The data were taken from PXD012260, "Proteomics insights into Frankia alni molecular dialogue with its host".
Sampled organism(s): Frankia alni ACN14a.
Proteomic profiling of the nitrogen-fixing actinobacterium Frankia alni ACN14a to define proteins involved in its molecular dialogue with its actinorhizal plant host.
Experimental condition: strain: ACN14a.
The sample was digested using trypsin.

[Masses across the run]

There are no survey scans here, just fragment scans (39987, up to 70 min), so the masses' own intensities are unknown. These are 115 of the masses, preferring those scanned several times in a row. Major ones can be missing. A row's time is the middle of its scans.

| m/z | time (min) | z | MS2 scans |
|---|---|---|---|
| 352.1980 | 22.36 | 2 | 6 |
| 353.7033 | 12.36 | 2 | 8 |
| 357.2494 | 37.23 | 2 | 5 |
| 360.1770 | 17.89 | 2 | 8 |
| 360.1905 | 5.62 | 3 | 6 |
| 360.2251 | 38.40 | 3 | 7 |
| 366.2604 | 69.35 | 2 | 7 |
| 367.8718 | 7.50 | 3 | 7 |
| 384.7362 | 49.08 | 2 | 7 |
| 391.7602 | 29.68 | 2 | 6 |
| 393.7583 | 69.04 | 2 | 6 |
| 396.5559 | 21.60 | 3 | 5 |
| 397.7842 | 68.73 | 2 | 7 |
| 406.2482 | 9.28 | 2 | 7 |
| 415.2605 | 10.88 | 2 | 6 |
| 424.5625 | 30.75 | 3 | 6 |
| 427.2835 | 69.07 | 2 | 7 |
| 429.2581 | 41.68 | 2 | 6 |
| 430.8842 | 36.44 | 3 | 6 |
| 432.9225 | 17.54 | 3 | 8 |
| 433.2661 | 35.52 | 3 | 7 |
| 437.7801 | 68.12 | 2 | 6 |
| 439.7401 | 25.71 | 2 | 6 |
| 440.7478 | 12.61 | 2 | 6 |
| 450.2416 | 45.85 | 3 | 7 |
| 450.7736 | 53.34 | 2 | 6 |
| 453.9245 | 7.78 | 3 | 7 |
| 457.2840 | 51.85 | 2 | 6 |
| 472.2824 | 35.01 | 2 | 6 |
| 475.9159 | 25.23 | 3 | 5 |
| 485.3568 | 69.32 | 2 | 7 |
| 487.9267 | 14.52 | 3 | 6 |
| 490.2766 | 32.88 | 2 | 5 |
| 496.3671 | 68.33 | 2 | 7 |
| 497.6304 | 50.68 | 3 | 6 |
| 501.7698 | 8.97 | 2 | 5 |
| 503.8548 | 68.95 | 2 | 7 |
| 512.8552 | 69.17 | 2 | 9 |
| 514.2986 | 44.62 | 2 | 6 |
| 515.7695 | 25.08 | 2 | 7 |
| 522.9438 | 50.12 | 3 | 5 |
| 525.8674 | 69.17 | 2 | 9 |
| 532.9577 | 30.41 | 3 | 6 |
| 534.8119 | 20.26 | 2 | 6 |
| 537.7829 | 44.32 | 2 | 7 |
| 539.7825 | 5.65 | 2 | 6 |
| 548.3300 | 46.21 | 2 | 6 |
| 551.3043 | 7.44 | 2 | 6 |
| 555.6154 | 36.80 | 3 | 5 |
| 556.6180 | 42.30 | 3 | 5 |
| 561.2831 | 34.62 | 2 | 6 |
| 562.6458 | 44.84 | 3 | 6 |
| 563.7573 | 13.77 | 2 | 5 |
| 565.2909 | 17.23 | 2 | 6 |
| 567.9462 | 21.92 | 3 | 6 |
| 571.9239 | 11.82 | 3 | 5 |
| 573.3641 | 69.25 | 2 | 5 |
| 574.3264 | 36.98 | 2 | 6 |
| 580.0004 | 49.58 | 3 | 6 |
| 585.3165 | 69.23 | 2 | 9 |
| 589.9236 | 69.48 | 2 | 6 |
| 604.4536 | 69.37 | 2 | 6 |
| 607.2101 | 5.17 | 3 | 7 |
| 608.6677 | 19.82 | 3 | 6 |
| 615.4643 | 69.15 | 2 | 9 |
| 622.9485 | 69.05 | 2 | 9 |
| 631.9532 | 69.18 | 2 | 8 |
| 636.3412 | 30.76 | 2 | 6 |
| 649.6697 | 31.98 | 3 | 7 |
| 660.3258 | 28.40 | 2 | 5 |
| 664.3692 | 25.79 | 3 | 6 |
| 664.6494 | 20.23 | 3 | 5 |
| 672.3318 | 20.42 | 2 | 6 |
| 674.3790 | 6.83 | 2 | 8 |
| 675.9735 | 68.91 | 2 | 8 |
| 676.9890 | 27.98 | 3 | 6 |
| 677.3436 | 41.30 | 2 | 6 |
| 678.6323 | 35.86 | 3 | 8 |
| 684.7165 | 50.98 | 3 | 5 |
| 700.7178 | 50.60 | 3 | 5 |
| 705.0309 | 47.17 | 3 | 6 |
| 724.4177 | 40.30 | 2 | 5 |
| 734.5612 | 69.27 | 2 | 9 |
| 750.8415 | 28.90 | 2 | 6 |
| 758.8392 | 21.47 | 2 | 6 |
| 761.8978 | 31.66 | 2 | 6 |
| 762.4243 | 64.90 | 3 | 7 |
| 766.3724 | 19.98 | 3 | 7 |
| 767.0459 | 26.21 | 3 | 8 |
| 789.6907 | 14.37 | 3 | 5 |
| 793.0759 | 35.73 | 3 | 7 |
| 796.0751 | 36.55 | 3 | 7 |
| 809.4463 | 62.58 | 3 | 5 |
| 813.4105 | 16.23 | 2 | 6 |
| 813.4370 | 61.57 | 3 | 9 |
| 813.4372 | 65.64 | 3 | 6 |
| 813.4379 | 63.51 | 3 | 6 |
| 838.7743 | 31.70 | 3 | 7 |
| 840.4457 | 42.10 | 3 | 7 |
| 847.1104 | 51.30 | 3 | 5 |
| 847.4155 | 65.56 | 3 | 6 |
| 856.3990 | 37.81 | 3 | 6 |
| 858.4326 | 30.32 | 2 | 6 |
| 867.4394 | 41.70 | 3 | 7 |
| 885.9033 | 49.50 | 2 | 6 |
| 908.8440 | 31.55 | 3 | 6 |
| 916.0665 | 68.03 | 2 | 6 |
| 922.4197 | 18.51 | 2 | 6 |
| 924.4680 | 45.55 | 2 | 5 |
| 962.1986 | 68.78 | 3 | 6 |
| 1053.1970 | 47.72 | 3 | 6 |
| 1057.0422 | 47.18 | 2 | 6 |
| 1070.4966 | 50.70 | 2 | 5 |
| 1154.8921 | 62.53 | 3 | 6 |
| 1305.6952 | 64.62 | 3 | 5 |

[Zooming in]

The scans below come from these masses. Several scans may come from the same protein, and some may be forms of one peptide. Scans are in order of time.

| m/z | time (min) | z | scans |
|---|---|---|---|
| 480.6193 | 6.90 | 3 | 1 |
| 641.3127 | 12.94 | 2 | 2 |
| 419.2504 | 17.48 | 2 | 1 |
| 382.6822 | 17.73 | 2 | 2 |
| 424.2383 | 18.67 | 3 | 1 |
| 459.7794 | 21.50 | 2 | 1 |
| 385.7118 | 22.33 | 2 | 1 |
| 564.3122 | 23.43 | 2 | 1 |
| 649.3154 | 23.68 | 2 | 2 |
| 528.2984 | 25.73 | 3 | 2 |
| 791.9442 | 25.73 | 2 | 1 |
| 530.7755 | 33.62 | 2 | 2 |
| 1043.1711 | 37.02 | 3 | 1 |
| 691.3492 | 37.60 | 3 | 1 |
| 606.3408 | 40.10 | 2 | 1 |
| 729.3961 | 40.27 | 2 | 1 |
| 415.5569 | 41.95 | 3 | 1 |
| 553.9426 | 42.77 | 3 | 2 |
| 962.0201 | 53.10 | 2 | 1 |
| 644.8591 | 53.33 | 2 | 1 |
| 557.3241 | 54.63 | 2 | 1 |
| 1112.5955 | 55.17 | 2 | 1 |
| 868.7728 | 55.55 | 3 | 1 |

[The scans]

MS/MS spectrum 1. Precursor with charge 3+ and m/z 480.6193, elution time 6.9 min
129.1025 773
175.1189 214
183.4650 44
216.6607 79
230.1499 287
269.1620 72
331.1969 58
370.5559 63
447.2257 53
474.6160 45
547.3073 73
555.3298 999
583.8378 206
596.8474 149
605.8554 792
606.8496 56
Peptide candidates: no reliable match

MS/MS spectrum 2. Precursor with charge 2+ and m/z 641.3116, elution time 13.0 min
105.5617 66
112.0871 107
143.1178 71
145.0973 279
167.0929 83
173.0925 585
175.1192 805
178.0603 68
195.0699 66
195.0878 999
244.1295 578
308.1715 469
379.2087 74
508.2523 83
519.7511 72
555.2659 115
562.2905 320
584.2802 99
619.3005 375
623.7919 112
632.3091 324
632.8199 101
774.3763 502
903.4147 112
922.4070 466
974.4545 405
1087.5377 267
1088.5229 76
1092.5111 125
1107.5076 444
Peptide candidates:
  GHLAEPDGTSAAR (0.99)
Source protein: Membrane protein (FRAAL6855, Q0RAR2)
Ions assigned: 195.0878 b2, 175.1192 y1, 774.3763 y8, 308.1715 b3, 1107.5076 b12, 974.4545 y10, 632.3091 prec-H2O++, 562.2905 y6, 1087.5377 y11, 903.4147 y9, 112.0871 R-NH3 immonium, 508.2523 b5, 167.0929 a2, 379.2087 b4

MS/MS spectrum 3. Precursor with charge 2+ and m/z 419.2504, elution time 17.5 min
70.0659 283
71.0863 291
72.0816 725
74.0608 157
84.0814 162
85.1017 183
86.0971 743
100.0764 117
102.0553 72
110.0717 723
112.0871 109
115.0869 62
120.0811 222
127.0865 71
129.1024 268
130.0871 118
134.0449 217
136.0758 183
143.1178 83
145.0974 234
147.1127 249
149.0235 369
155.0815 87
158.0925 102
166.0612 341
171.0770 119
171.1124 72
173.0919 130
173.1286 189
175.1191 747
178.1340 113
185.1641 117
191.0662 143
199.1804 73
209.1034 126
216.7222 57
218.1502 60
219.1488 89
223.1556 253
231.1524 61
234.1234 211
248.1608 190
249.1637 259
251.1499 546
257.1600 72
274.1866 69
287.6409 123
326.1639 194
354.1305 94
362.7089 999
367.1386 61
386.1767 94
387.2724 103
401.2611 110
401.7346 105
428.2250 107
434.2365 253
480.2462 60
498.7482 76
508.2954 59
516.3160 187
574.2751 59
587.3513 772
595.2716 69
Peptide candidates:
  LHAEIVR (0.99)
Source protein: FHA domain-containing protein (FRAAL1166, Q0RRJ1)
Ions assigned: 362.7089 y6++, 587.3513 y5, 175.1191 y1, 86.0971 L/I immonium, 72.0816 V immonium, 110.0717 H immonium, 251.1499 b2, 223.1556 a2, 516.3160 y4, 209.1034 internal-HA, 112.0871 R-NH3 immonium, 387.2724 y3, 158.0925 y1-NH3, 102.0553 E immonium, 257.1600 y2-NH3, 274.1866 y2

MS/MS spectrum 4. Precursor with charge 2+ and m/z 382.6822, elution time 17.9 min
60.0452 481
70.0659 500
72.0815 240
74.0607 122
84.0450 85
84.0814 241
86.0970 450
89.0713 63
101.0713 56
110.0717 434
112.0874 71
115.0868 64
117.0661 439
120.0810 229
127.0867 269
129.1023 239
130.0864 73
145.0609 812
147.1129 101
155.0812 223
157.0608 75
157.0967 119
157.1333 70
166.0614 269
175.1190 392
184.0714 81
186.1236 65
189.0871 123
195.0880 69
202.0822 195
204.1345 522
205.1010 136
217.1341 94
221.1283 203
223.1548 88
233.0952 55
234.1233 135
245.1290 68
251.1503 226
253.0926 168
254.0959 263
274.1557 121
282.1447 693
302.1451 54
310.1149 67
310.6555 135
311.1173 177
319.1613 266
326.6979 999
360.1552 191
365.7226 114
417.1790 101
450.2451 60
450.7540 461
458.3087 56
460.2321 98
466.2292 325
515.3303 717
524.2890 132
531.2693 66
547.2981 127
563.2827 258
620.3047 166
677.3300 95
Peptide candidates:
  SGGPFDGK (0.99)
Source protein: Diterpenoid dioxygenase (ditF, Q0RK23)
Ions assigned: 145.0609 b2, 282.1447 y5++, 204.1345 y2, 70.0659 P immonium, 60.0452 a1, 117.0661 a2, 466.2292 y4, 319.1613 y3, 563.2827 y5, 84.0814 K-NH3 immonium, 129.1023 y1-H2O, 120.0810 F immonium, 202.0822 b3, 360.1552 internal-PFD, 620.3047 y6, 310.6555 y6++, 417.1790 internal-GPFD, 147.1129 y1, 677.3300 y7, 184.0714 b3-H2O, 130.0864 y1-NH3, 186.1236 y2-H2O, 302.1451 y6-NH3++

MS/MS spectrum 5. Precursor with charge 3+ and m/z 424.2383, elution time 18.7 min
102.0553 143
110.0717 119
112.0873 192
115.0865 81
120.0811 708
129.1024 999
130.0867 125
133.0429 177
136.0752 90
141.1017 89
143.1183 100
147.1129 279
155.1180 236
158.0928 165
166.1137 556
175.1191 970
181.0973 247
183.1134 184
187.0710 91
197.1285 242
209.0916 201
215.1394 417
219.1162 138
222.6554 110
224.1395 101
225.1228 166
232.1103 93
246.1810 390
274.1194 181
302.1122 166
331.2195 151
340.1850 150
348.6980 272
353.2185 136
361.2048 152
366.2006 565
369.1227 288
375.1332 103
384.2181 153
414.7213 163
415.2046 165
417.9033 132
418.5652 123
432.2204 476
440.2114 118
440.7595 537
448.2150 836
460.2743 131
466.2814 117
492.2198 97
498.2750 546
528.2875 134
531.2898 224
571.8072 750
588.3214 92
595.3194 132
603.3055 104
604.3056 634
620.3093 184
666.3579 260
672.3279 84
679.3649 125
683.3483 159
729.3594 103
Peptide candidates:
  KFDIAPGPNRR (0.99)
Source protein: FHA domain-containing protein (FRAAL1166, Q0RRJ1)
Ions assigned: 175.1191 y1, 571.8072 y10++, 120.0811 F immonium, 166.1137 y2++, 498.2750 y9++, 440.7595 y8++, 348.6980 y6++, 112.0873 R-NH3 immonium, 158.0928 y1-NH3, 384.2181 y7++, 331.2195 y2, 340.1850 y6-NH3++, 679.3649 y6-NH3, 418.5652 prec-NH3+++

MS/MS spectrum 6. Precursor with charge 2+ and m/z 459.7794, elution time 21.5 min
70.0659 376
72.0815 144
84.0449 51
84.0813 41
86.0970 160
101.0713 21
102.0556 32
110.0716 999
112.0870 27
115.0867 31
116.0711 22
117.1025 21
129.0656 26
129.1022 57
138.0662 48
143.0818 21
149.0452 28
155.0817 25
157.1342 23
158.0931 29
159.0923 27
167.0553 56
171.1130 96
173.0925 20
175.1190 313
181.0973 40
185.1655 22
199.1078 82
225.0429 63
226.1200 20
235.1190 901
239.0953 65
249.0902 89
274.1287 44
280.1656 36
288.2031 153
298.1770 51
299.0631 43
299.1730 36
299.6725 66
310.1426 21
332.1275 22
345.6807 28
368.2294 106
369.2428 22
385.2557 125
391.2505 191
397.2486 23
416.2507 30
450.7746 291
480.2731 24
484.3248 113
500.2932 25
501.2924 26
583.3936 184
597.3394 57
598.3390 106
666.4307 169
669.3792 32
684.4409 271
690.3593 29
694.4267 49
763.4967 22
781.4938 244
Peptide candidates:
  HPTVVPLR (0.99)
Source protein: Mixed type I polyketide synthase-non ribosomal peptide synthetase (FRAAL1880, Q0RPK1)
Ions assigned: 110.0716 H immonium, 235.1190 b2, 70.0659 P immonium, 175.1190 y1, 450.7746 prec-H2O++, 684.4409 y6, 781.4938 y7, 391.2505 y7++, 583.3936 y5, 666.4307 y6-H2O, 86.0970 L/I immonium, 288.2031 y2, 72.0815 V immonium, 385.2557 y3, 484.3248 y4, 368.2294 y3-NH3, 171.1130 internal-PT-CO, 199.1078 internal-PT, 298.1770 internal-PTV, 181.0973 internal-PT-H2O, 280.1656 internal-PTV-H2O, 158.0931 y1-NH3, 112.0870 R-NH3 immonium

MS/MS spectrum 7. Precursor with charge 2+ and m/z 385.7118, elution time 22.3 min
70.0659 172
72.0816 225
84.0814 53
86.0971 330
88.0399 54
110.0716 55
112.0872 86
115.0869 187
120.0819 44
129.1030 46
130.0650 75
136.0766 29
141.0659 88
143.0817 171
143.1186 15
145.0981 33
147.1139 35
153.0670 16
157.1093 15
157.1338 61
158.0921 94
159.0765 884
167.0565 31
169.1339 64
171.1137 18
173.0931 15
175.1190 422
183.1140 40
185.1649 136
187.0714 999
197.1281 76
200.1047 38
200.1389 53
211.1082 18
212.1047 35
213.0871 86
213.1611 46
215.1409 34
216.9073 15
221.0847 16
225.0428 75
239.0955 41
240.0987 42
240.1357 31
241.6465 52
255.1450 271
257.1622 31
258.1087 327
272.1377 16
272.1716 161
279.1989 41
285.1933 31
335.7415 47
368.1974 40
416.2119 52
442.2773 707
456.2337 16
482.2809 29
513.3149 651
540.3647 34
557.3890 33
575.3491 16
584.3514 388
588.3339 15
Peptide candidates:
  DAAAGLPR (0.99)
Source protein: Diterpenoid dioxygenase (ditF, Q0RK23)
Ions assigned: 187.0714 b2, 159.0765 a2, 442.2773 y4, 513.3149 y5, 175.1190 y1, 584.3514 y6, 86.0971 L/I immonium, 258.1087 b3, 255.1450 y2-NH3, 115.0869 internal-AA-CO, 70.0659 P immonium, 143.0817 internal-AA, 272.1716 y2, 158.0921 y1-NH3, 112.0872 R-NH3 immonium, 88.0399 a1, 240.0987 b3-H2O, 200.1047 internal-AAG, 257.1622 y5++, 171.1137 internal-GL, 157.1093 y1-H2O, 143.1186 internal-GL-CO

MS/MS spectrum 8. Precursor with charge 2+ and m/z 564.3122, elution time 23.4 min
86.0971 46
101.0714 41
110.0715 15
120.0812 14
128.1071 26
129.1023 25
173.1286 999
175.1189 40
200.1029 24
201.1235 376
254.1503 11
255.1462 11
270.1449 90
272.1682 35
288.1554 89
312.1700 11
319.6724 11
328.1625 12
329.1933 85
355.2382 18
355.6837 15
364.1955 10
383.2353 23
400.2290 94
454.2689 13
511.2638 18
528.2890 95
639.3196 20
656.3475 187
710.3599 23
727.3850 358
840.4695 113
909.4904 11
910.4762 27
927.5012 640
Peptide candidates:
  TVSLAQQAGPR (0.99)
Source protein: Mixed type I polyketide synthase-non ribosomal peptide synthetase (FRAAL1880, Q0RPK1)
Ions assigned: 173.1286 a2, 927.5012 y9, 201.1235 b2, 727.3850 y7, 656.3475 y6, 840.4695 y8, 528.2890 y5, 400.2290 y4, 270.1449 b3-H2O, 288.1554 b3, 329.1933 y3, 86.0971 L/I immonium, 101.0714 Q immonium, 175.1189 y1, 272.1682 y2, 910.4762 y9-NH3, 200.1029 internal-AQ, 710.3599 y7-NH3, 639.3196 y6-NH3, 511.2638 y5-NH3, 355.6837 y7-NH3++, 454.2689 b5-H2O, 328.1625 internal-AQQ, 255.1462 y2-NH3, 312.1700 y3-NH3, 909.4904 y9-H2O, 364.1955 y7++

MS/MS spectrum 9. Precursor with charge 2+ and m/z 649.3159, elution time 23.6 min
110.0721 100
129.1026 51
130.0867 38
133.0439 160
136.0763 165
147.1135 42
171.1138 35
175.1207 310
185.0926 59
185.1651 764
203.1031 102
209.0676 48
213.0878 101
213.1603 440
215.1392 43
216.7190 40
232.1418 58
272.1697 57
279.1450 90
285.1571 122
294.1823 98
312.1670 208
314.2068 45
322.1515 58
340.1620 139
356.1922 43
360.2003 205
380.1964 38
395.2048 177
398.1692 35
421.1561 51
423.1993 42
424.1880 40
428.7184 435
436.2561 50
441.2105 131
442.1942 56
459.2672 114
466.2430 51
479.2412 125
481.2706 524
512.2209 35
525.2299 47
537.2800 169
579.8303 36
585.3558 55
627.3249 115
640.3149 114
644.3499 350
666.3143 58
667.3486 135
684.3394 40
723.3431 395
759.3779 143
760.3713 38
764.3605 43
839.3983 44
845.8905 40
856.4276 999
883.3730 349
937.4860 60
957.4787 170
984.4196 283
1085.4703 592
Peptide candidates:
  IVTTC[+57.0215]GEAAYGR (0.99)
Source protein: Mixed type I polyketide synthase-non ribosomal peptide synthetase (FRAAL1880, Q0RPK1)
Ions assigned: 185.1651 a2, 1085.4703 y10, 213.1603 b2, 723.3431 y7, 883.3730 y8, 175.1207 y1, 984.4196 y9, 395.2048 y3, 537.2800 y5, 136.0763 Y immonium, 133.0439 C(cam) immonium, 640.3149 prec-H2O++, 203.1031 internal-TT, 185.0926 internal-TT-H2O, 666.3143 y6, 232.1418 y2, 442.1942 y8++, 466.2430 y4, 314.2068 b3

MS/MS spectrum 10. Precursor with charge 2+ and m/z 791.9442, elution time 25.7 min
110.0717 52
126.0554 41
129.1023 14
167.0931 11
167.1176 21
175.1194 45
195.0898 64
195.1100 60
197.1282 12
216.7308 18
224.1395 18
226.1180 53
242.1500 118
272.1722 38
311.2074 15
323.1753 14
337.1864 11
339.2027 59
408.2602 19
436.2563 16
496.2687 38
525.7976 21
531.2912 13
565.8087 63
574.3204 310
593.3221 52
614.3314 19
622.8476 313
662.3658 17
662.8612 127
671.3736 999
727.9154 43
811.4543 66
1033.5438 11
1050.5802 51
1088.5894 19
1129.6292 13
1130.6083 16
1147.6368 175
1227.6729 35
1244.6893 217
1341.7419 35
Peptide candidates:
  GALPPPPAAPAGSARPR (0.99)
Source protein: Mixed type I polyketide synthase-non ribosomal peptide synthetase (FRAAL1880, Q0RPK1)
Ions assigned: 671.3736 y14++, 622.8476 y13++, 574.3204 y12++, 1244.6893 y13, 1147.6368 y12, 662.8612 y14-NH3++, 242.1500 b3, 811.4543 y8, 565.8087 y12-NH3++, 339.2027 b4, 226.1180 internal-PAG, 1050.5802 y11, 175.1194 y1, 727.9154 y15++, 272.1722 y2, 1341.7419 y14, 525.7976 y11++, 614.3314 y13-NH3++, 408.2602 a5, 224.1395 b3-H2O, 662.3658 y14-H2O++, 436.2563 b5, 1130.6083 y12-NH3, 311.2074 a4, 1129.6292 y12-H2O, 531.2912 internal-PPPPAA, 337.1864 internal-PPAA

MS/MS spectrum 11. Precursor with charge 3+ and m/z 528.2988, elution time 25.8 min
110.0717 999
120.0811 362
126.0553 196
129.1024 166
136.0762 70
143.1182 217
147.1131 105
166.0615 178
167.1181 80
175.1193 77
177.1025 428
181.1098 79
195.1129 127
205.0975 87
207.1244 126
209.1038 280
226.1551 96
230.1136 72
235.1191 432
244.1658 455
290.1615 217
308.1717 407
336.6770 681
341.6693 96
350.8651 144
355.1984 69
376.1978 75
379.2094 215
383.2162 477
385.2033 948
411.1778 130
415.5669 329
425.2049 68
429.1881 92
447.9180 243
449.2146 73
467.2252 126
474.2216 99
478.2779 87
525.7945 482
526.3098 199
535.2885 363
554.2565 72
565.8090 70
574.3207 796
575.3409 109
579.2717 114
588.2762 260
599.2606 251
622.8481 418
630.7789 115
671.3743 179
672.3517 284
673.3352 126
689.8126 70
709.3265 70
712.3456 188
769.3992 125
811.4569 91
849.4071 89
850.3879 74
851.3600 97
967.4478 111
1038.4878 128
Same neutral mass as scan 10, at another charge and at about the same time. The peaks in common include scan 10's y1, y8, y11++, y12++, y13++ and y14++.
Peptide candidates:
  GALPPPPAAPAGSARPR (0.90)
Source protein: Mixed type I polyketide synthase-non ribosomal peptide synthetase (FRAAL1880, Q0RPK1)
Ions assigned: 574.3207 y12++, 525.7945 y11++, 622.8481 y13++, 447.9180 y14+++, 671.3743 y14++, 811.4569 y8, 175.1193 y1, 565.8090 y12-NH3++

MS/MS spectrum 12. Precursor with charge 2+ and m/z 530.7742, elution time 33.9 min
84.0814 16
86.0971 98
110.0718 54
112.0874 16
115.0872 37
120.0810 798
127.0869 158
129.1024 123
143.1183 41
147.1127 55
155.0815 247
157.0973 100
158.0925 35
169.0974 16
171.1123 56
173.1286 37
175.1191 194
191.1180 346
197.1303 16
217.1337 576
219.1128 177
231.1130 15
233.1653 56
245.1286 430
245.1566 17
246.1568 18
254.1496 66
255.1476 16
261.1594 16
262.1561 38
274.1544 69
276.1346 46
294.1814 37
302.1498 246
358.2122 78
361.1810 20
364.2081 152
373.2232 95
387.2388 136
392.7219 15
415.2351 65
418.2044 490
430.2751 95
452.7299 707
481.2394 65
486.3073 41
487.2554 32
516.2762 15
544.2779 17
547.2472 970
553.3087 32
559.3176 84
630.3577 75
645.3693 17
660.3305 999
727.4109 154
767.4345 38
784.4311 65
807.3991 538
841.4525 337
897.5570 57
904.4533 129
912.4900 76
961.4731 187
Peptide candidates:
  VGPFIEGGER (0.99)
Source protein: Diterpenoid dioxygenase (ditF, Q0RK23)
Ions assigned: 660.3305 y6, 547.2472 y5, 120.0810 F immonium, 452.7299 y8++, 217.1337 internal-PF-CO, 807.3991 y7, 418.2044 y4, 245.1286 internal-PF, 155.0815 internal-GP, 302.1498 internal-GPF, 175.1191 y1, 961.4731 y9, 127.0869 internal-GP-CO, 904.4533 y8, 129.1024 a2, 157.0973 b2, 86.0971 L/I immonium, 358.2122 internal-PFI, 254.1496 b3, 481.2394 y9++, 415.2351 internal-GPFI, 233.1653 internal-FI-CO, 158.0925 y1-NH3, 487.2554 internal-PFIE, 361.1810 y3, 544.2779 internal-PFIEG, 112.0874 R-NH3 immonium, 261.1594 internal-FI
Further peaks fit a co-eluting peptide: FAGGPAEALAR/2 at m/z 530.28, with 219.1128 b2, 246.1568 y2, 276.1346 b3, 430.2751 y4, 559.3176 y5, 630.3577 y6, 727.4109 y7, 784.4311 y8, 841.4525 y9, 912.4900 y10

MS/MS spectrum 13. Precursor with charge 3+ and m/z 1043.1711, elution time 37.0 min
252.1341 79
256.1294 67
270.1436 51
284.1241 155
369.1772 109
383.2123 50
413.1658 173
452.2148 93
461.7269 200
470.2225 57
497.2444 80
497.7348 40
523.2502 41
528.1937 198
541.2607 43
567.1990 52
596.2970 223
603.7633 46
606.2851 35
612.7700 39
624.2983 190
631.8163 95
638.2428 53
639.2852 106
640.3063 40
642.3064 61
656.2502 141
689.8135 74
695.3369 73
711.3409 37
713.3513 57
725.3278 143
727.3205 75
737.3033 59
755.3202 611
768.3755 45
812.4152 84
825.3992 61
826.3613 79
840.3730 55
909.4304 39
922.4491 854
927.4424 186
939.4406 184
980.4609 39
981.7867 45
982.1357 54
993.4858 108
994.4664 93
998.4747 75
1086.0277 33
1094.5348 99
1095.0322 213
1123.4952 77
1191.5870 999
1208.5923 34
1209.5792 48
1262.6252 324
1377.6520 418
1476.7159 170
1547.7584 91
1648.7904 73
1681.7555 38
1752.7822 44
Peptide candidates:
  IAPGEEDGAVPAAETATAVDAPTAPGGAQEHAR (0.99)
Source protein: Mixed type I polyketide synthase-non ribosomal peptide synthetase (FRAAL1880, Q0RPK1)
Ions assigned: 1191.5870 y12, 922.4491 y9, 1377.6520 y14, 1262.6252 y13, 596.2970 y12++, 1095.0322 y23++, 461.7269 y9++, 528.1937 internal-PGEED, 939.4406 b10, 413.1658 internal-PGEE, 1476.7159 y15, 284.1241 internal-PGE, 369.1772 internal-PAAE, 993.4858 y10, 1094.5348 y11, 631.8163 y13++, 1547.7584 y16, 497.2444 y10++, 252.1341 internal-APT-H2O, 1648.7904 y17, 825.3992 y8, 470.2225 internal-PAAET, 840.3730 b9, 270.1436 internal-APT, 383.2123 y3, 768.3755 y7, 541.2607 internal-PAAETA, 1208.5923 y26++, 1086.0277 y23-H2O++

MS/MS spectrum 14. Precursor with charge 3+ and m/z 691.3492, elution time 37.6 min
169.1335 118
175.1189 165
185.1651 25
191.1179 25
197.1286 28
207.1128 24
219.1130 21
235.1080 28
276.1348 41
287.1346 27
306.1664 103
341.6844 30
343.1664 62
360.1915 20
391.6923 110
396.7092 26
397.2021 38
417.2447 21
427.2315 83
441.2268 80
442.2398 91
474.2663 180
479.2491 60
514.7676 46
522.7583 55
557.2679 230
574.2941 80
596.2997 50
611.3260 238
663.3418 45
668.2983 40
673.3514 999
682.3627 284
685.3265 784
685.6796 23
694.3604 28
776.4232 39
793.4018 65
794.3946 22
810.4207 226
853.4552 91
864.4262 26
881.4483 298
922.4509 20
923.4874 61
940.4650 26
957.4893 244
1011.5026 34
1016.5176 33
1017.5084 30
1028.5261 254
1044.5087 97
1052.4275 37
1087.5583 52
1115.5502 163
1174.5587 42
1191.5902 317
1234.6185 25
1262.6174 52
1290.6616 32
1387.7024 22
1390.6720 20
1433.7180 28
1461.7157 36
Peptide candidates:
  RLGDDQPVYAFQAHGLER (0.99)
Source protein: Mixed type I polyketide synthase-non ribosomal peptide synthetase (FRAAL1880, Q0RPK1)
Ions assigned: 685.3265 b6, 1191.5902 y10, 881.4483 b8, 682.3627 y6, 1028.5261 y9, 957.4893 y8, 611.3260 y5, 557.2679 b5, 810.4207 y7, 474.2663 y4, 175.1189 y1, 1115.5502 b10, 169.1335 internal-PV-CO, 391.6923 b7++, 306.1664 y5++, 1044.5087 b9, 442.2398 b4, 853.4552 a8, 441.2268 b8++, 793.4018 y7-NH3, 343.1664 b6++, 479.2491 y8++, 522.7583 b9++, 1262.6174 b11, 1087.5583 a10, 596.2997 y10++, 514.7676 y9++, 1174.5587 y10-NH3, 276.1348 internal-FQ, 668.2983 b6-NH3, 397.2021 y7-NH3++, 1461.7157 b13, 1011.5026 y9-NH3, 1016.5176 a9, 1290.6616 y11, 341.6844 y6++, 694.3604 y12++, 235.1080 internal-YA, 197.1286 internal-PV, 1433.7180 a13, 287.1346 y2-NH3, 940.4650 y8-NH3, 396.7092 y7-H2O++, 864.4262 b8-NH3, 191.1179 internal-AF-CO, 1234.6185 a11, 207.1128 internal-YA-CO, 685.6796 prec-NH3+++, 1387.7024 y12, 417.2447 y3, 219.1130 internal-AF, 360.1915 internal-PVY, 1390.6720 b12

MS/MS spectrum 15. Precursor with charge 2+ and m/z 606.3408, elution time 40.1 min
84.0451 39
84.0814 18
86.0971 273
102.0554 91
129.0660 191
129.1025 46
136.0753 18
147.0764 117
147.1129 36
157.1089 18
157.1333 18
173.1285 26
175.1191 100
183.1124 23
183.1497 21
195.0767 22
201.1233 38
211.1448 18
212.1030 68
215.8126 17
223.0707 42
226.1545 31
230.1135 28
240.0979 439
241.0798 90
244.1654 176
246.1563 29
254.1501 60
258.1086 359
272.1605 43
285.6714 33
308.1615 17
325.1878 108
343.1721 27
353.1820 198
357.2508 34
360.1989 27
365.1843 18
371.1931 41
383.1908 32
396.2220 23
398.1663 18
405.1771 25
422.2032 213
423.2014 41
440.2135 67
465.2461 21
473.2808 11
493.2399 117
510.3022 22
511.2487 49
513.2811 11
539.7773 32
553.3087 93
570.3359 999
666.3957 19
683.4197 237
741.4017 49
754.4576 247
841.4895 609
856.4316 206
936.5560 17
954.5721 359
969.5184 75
Peptide candidates:
  EQLSAIPLNAR (0.99)
Source protein: Diterpenoid dioxygenase (ditF, Q0RK23)
Ions assigned: 570.3359 y5, 841.4895 y8, 240.0979 b2-H2O, 954.5721 y9, 258.1086 b2, 86.0971 L/I immonium, 754.4576 y7, 683.4197 y6, 353.1820 b3-H2O, 325.1878 internal-PLN, 175.1191 y1, 553.3087 y5-NH3, 102.0554 a1, 241.0798 b2-NH3, 440.2135 b4-H2O, 254.1501 internal-LSA-H2O, 511.2487 b5-H2O, 272.1605 internal-LSA, 371.1931 b3, 84.0451 E-H2O immonium, 201.1233 internal-LS, 285.6714 y5++, 246.1563 y2, 230.1135 a2, 343.1721 y3-NH3, 360.1989 y3, 173.1285 internal-LS-CO, 183.1124 internal-LS-H2O, 396.2220 internal-PLNA, 183.1497 internal-IP-CO, 666.3957 y6-NH3, 211.1448 internal-IP, 157.1089 y1-H2O, 936.5560 y9-H2O, 473.2808 y4
Further peaks fit a co-eluting peptide: RIVWADDLPK/2 at m/z 606.84, with 147.1129 y1, 244.1654 y2, 357.2508 y3, 741.4017 b6, 856.4316 b7, 969.5184 b8

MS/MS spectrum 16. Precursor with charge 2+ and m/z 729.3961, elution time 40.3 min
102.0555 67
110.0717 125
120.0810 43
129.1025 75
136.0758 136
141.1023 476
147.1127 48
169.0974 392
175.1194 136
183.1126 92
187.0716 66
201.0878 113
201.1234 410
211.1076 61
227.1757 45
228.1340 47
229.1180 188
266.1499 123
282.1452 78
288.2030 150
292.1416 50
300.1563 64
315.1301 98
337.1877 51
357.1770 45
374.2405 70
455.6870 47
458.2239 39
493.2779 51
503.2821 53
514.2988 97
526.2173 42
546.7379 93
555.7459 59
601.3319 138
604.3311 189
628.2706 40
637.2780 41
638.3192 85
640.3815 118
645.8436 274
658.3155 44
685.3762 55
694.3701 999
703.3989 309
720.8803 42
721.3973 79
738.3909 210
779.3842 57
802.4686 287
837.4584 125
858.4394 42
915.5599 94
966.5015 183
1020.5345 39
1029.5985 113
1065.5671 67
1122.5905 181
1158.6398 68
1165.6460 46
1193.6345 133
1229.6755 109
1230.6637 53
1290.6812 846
Peptide candidates:
  EVAENLVVTEGAVK (0.99)
Source protein: FHA domain-containing protein (FRAAL1166, Q0RRJ1)
Ions assigned: 201.1234 a2, 703.3989 y7, 802.4686 y8, 604.3311 y6, 229.1180 b2, 1029.5985 y10, 1229.6755 y12, 315.1301 internal-AEN, 915.5599 y9, 638.3192 b6-H2O, 282.1452 b3-H2O, 129.1025 y1-H2O, 374.2405 y4, 1158.6398 y11, 102.0555 a1, 300.1563 b3, 211.1076 b2-H2O, 503.2821 y5, 147.1127 y1, 228.1340 internal-GAV, 357.1770 internal-ENL, 526.2173 b5-NH3, 720.8803 prec-NH3++

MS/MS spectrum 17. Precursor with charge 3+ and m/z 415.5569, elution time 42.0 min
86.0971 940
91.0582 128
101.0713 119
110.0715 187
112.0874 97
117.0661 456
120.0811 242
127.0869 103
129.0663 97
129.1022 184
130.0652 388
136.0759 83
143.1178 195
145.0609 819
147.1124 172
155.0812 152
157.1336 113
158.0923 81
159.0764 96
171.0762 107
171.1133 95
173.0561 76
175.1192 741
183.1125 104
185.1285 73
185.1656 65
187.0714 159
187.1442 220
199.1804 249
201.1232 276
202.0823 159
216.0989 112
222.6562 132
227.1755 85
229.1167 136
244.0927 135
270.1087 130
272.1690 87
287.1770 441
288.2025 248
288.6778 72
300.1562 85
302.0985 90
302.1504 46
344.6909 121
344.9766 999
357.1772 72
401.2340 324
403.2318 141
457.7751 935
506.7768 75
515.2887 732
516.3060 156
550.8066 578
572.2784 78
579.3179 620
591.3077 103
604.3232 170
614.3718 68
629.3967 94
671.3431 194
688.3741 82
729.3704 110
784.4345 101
Peptide candidates:
  SGADLIDELRR (0.99)
Source protein: Two component system response regulator (FRAAL0769, Q0RSM0)
Ions assigned: 86.0971 L/I immonium, 457.7751 y7++, 145.0609 b2, 175.1192 y1, 515.2887 y8++, 579.3179 y10++, 550.8066 y9++, 117.0661 a2, 287.1770 y4++, 401.2340 y6++, 201.1232 internal-DL-CO, 199.1804 internal-LI-CO, 671.3431 y5-NH3, 187.0714 internal-AD, 229.1167 internal-DL, 244.0927 internal-GAD, 222.6562 y3++, 344.6909 y5++, 101.0713 internal-GA-CO, 216.0989 b3, 784.4345 y6-NH3, 112.0874 R-NH3 immonium, 129.0663 internal-GA, 159.0764 internal-AD-CO, 300.1562 internal-ADL, 227.1755 internal-LI, 688.3741 y5, 158.0923 y1-NH3, 506.7768 y8-NH3++, 357.1772 internal-GADL

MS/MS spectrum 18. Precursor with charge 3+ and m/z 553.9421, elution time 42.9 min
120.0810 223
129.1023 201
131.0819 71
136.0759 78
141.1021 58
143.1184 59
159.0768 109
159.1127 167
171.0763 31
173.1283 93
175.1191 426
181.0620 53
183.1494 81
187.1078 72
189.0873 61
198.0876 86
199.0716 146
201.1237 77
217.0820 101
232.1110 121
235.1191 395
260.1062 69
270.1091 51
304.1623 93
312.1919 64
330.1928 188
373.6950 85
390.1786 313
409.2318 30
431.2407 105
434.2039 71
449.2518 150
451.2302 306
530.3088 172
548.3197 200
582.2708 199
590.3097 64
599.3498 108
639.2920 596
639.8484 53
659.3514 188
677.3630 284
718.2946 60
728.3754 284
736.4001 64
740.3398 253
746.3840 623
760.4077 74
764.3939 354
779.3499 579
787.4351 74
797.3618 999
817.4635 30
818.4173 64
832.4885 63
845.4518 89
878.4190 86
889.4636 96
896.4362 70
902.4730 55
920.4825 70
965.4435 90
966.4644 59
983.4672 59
Peptide candidates:
  HPLTVESVGTGMFER (0.99)
Source protein: Diterpenoid dioxygenase (ditF, Q0RK23)
Ions assigned: 797.3618 y7, 746.3840 b7-H2O, 639.2920 y5, 779.3499 y7-H2O, 175.1191 y1, 235.1191 b2, 764.3939 b7, 390.1786 y7-H2O++, 451.2302 y3, 677.3630 b6, 740.3398 y6, 120.0810 F immonium, 548.3197 b5, 582.2708 y4, 330.1928 b3-H2O, 659.3514 b6-H2O, 530.3088 b5-H2O, 159.1127 internal-SV-CO, 449.2518 b4, 199.0716 internal-ES-H2O, 159.0768 internal-GT, 431.2407 b4-H2O, 217.0820 internal-ES, 304.1623 y2, 173.1283 internal-TV-CO, 965.4435 y9-H2O, 845.4518 b8-H2O, 878.4190 y8-H2O, 373.6950 b7-H2O++, 201.1237 internal-TV, 187.1078 internal-SV, 434.2039 y3-NH3, 131.0819 internal-GT-CO, 920.4825 b9, 896.4362 y8, 312.1919 internal-PLT, 736.4001 a7, 189.0873 internal-ES-CO, 983.4672 y9, 902.4730 b9-H2O

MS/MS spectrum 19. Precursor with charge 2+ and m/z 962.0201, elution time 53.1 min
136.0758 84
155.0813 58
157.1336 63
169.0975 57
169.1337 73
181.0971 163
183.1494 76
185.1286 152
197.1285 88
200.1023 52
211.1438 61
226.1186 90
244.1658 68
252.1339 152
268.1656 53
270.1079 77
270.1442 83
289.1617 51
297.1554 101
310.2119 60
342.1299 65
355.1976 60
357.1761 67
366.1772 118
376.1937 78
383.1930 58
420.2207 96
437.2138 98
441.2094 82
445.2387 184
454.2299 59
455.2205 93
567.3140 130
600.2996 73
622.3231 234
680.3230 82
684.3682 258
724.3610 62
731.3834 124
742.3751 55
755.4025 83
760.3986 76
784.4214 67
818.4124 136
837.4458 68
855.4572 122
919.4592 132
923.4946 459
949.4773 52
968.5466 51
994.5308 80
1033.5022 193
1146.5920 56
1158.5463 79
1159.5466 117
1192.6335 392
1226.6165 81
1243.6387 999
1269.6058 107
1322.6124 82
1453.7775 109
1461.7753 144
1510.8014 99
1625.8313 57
Peptide candidates:
  IALDGPLPLNTSGGQLSGGR (0.99)
Source protein: Diterpenoid dioxygenase (ditF, Q0RK23)
Ions assigned: 1243.6387 y13, 622.3231 y13++, 1033.5022 y11, 185.1286 b2, 818.4124 y9, 919.4592 y10, 567.3140 b6, 731.3834 y8, 1453.7775 y15, 1510.8014 y16, 1226.6165 y13-NH3, 376.1937 y4, 270.1079 internal-DGP, 183.1494 internal-PL-CO, 357.1761 internal-ALDG, 157.1336 a2, 211.1438 internal-PL, 155.0813 internal-GP, 383.1930 internal-LDGP, 1625.8313 y17, 1146.5920 y12, 268.1656 internal-GPL, 289.1617 y3
Further peaks fit a co-eluting peptide: AQTDAILAALPAGASAPTAPTAPAAPSGGAAPK/3 at m/z 961.85, with 200.1023 b2, 244.1658 y2, 600.2996 b6, 684.3682 y8, 755.4025 y9, 784.4214 b8, 855.4572 b9, 923.4946 y11, 968.5466 b10, 994.5308 y12, 1192.6335 y14, 1461.7753 y17

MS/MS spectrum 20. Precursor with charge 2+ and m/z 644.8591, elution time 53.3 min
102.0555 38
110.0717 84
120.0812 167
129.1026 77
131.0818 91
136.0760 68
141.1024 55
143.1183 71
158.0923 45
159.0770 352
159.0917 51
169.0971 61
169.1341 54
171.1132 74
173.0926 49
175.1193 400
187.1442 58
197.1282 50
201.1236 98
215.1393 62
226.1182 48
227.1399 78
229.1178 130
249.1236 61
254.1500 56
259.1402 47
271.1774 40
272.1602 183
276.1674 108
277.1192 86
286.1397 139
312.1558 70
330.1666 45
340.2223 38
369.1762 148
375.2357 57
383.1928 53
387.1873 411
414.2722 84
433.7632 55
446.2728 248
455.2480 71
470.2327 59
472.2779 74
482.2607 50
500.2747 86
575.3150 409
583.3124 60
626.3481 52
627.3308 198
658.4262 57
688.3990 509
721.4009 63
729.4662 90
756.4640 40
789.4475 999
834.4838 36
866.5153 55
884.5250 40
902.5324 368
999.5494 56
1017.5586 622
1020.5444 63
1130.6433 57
Peptide candidates:
  TGLDLTIEAVTR (0.99)
Source protein: Diterpenoid dioxygenase (ditF, Q0RK23)
Ions assigned: 789.4475 y7, 1017.5586 y9, 688.3990 y6, 387.1873 b4, 575.3150 y5, 175.1193 y1, 902.5324 y8, 159.0770 b2, 446.2728 y4, 272.1602 b3, 369.1762 b4-H2O, 286.1397 internal-GLD, 229.1178 internal-LD, 276.1674 y2, 201.1236 internal-VT, 131.0818 a2, 500.2747 b5, 472.2779 a5, 171.1132 internal-GL, 143.1183 internal-GL-CO, 312.1558 internal-DLT-H2O, 215.1393 internal-LT, 583.3124 b6-H2O, 187.1442 internal-LT-CO, 1130.6433 y10, 375.2357 y3, 999.5494 y9-H2O, 254.1500 b3-H2O, 482.2607 b5-H2O, 197.1282 internal-LT-H2O, 259.1402 y2-NH3, 158.0923 y1-NH3, 330.1666 internal-DLT, 884.5250 y8-H2O, 102.0555 E immonium

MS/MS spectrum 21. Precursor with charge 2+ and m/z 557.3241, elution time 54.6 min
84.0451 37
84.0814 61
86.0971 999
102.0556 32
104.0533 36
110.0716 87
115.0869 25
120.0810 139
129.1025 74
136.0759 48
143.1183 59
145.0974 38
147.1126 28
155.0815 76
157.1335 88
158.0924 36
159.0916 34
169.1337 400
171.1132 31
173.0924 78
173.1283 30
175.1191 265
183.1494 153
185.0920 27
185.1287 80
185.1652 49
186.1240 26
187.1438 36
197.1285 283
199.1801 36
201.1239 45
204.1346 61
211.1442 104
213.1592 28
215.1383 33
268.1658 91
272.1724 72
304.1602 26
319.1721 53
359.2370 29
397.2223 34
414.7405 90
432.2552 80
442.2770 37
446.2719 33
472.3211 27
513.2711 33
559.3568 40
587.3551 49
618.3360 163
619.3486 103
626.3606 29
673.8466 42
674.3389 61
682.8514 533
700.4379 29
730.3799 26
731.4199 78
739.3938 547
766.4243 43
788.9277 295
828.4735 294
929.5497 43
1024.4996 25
Peptide candidates:
  ATLPLWLGSR (0.99)
Source protein: Membrane protein (FRAAL6855, Q0RAR2)
Ions assigned: 86.0971 L/I immonium, 828.4735 y7, 175.1191 y1, 618.3360 y5, 268.1658 b3-H2O, 414.7405 y7++, 432.2552 y4, 173.0924 b2, 731.4199 y6, 155.0815 b2-H2O, 319.1721 y3, 145.0974 a2, 158.0924 y1-NH3, 159.0916 W immonium, 397.2223 internal-PLW

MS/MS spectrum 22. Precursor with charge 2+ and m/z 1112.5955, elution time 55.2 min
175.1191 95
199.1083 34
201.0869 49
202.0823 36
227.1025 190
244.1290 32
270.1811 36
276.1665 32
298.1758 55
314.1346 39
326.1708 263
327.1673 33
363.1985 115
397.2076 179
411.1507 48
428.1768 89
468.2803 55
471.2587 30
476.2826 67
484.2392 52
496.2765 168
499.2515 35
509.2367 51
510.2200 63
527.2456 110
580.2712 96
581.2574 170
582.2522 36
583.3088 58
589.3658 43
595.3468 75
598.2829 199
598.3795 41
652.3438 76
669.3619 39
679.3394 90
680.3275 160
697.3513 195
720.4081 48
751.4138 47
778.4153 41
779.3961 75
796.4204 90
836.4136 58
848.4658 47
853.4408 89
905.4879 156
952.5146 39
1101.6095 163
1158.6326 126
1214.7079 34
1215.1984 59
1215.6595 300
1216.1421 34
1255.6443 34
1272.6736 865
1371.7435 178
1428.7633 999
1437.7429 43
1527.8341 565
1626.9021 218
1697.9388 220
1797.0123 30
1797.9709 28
Peptide candidates:
  NSPEVAVVGVGGGPVGGAMLLSTR (0.99)
Source protein: Diterpenoid dioxygenase (ditF, Q0RK23)
Ions assigned: 1428.7633 y16, 1272.6736 y14, 1527.8341 y17, 1215.6595 y13, 326.1708 internal-PEV, 1697.9388 y19, 1626.9021 y18, 598.2829 b6, 697.3513 b7, 227.1025 internal-PE, 397.2076 internal-PEVA, 1371.7435 y15, 581.2574 b6-NH3, 496.2765 internal-PEVAV, 1101.6095 y11, 680.3275 b7-NH3, 905.4879 y9, 1158.6326 y12, 363.1985 y3, 527.2456 b5, 580.2712 b6-H2O, 175.1191 y1, 679.3394 b7-H2O, 796.4204 b8, 853.4408 b9, 428.1768 b4, 595.3468 internal-PEVAVV, 779.3961 b8-NH3, 476.2826 y4, 510.2200 b5-NH3, 836.4136 b9-NH3, 509.2367 b5-H2O, 720.4081 y6, 411.1507 b4-NH3, 848.4658 y8, 589.3658 y5, 778.4153 b8-H2O, 952.5146 b10, 669.3619 a7, 314.1346 internal-SPE, 202.0823 b2, 270.1811 internal-VAV, 499.2515 a5, 1255.6443 y14-NH3, 199.1083 internal-PE-CO, 276.1665 y2, 1797.0123 y20

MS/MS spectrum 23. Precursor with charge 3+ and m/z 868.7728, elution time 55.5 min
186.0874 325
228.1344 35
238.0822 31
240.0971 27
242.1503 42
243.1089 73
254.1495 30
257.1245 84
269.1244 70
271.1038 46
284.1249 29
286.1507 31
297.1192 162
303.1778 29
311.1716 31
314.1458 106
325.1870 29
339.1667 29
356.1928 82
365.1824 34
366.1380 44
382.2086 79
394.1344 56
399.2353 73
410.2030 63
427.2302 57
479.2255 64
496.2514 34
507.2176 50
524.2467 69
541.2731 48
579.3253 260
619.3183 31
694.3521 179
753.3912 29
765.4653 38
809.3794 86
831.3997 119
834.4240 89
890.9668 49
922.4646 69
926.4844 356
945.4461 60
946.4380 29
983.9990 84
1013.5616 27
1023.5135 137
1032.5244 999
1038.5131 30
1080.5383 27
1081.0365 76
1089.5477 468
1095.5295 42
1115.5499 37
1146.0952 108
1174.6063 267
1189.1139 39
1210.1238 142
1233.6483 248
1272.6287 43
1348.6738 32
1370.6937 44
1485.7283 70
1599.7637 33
Peptide candidates:
  ANAGLNPDAIYRDPLTLDDYLGAR (0.99)
Source protein: Diterpenoid dioxygenase (ditF, Q0RK23)
Ions assigned: 1032.5244 y18++, 1089.5477 y19++, 926.4844 y16++, 186.0874 b2, 1174.6063 y21++, 579.3253 y5, 1233.6483 y11, 694.3521 y6, 297.1192 b4-NH3, 1210.1238 y22++, 1023.5135 y9, 1146.0952 y20++, 314.1458 b4, 834.4240 y14++, 809.3794 y7, 257.1245 b3, 983.9990 y17++, 356.1928 internal-NAGL, 382.2086 internal-GLNP, 1081.0365 y19-NH3++, 243.1089 internal-NAG, 399.2353 y4-NH3, 922.4646 y8, 524.2467 b6-NH3, 410.2030 b5-NH3, 427.2302 b5, 890.9668 y15++, 541.2731 b6, 242.1503 internal-AGL, 228.1344 internal-LN, 1348.6738 y12, 286.1507 y3-NH3, 284.1249 internal-PDA, 339.1667 y6-NH3++, 303.1778 y3, 325.1870 internal-LNP, 1080.5383 y19-H2O++, 240.0971 b3-NH3

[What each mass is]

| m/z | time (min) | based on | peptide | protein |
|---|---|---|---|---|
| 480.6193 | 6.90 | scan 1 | unlabelled | - |
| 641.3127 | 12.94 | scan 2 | GHLAEPDGTSAAR | Membrane protein (Q0RAR2) |
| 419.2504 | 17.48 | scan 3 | LHAEIVR | FHA domain-containing protein (Q0RRJ1) |
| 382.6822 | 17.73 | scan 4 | SGGPFDGK | ditF |
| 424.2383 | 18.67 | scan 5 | KFDIAPGPNRR | FHA domain-containing protein (Q0RRJ1) |
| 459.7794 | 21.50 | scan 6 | HPTVVPLR | Mixed type I polyketide synthase-non ribosomal peptide synthetase (Q0RPK1) |
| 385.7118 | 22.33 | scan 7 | DAAAGLPR | ditF |
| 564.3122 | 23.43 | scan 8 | TVSLAQQAGPR | Mixed type I polyketide synthase-non ribosomal peptide synthetase (Q0RPK1) |
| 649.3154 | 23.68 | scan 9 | IVTTC[+57.0215]GEAAYGR | Mixed type I polyketide synthase-non ribosomal peptide synthetase (Q0RPK1) |
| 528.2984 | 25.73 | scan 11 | GALPPPPAAPAGSARPR | Mixed type I polyketide synthase-non ribosomal peptide synthetase (Q0RPK1) |
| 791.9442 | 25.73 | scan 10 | GALPPPPAAPAGSARPR | Mixed type I polyketide synthase-non ribosomal peptide synthetase (Q0RPK1) |
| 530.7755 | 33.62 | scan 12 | VGPFIEGGER | ditF |
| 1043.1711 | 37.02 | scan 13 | IAPGEEDGAVPAAETATAVDAPTAPGGAQEHAR | Mixed type I polyketide synthase-non ribosomal peptide synthetase (Q0RPK1) |
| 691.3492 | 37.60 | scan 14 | RLGDDQPVYAFQAHGLER | Mixed type I polyketide synthase-non ribosomal peptide synthetase (Q0RPK1) |
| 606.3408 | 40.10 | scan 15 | EQLSAIPLNAR | ditF |
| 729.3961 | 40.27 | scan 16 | EVAENLVVTEGAVK | FHA domain-containing protein (Q0RRJ1) |
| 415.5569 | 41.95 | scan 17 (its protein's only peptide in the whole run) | SGADLIDELRR | Two component system response regulator (Q0RSM0) (rests on one peptide) |
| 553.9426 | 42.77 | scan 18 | HPLTVESVGTGMFER | ditF |
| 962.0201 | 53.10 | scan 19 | IALDGPLPLNTSGGQLSGGR | ditF |
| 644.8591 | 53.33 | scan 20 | TGLDLTIEAVTR | ditF |
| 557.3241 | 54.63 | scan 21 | ATLPLWLGSR | Membrane protein (Q0RAR2) |
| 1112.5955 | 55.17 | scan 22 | NSPEVAVVGVGGGPVGGAMLLSTR | ditF |
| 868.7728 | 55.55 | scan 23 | ANAGLNPDAIYRDPLTLDDYLGAR | ditF |

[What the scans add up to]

- Scans 2 and 21: 2 peptides of Membrane protein (FRAAL6855, Q0RAR2). These scans cover residues 26-38 and 61-70 of its 423 residues.
- Scans 3, 5 and 16: 3 peptides of FHA domain-containing protein (FRAAL1166, Q0RRJ1). These scans cover residues 42-48, 155-168 and 177-187 of its 211 residues.
- Scans 4, 7, 12, 15, 18, 19, 20, 22 and 23: 9 peptides of Diterpenoid dioxygenase (ditF, Q0RK23). These scans cover residues 2-9, 27-38, 175-209, 236-258, 318-347 and 372-395 of its 395 residues.
- Scans 6, 8, 9, 10, 11, 13 and 14: 6 peptides of Mixed type I polyketide synthase-non ribosomal peptide synthetase (FRAAL1880, Q0RPK1). These scans cover residues 331-342, 560-576, 644-662, 689-706 and 776-808 of its 941 residues.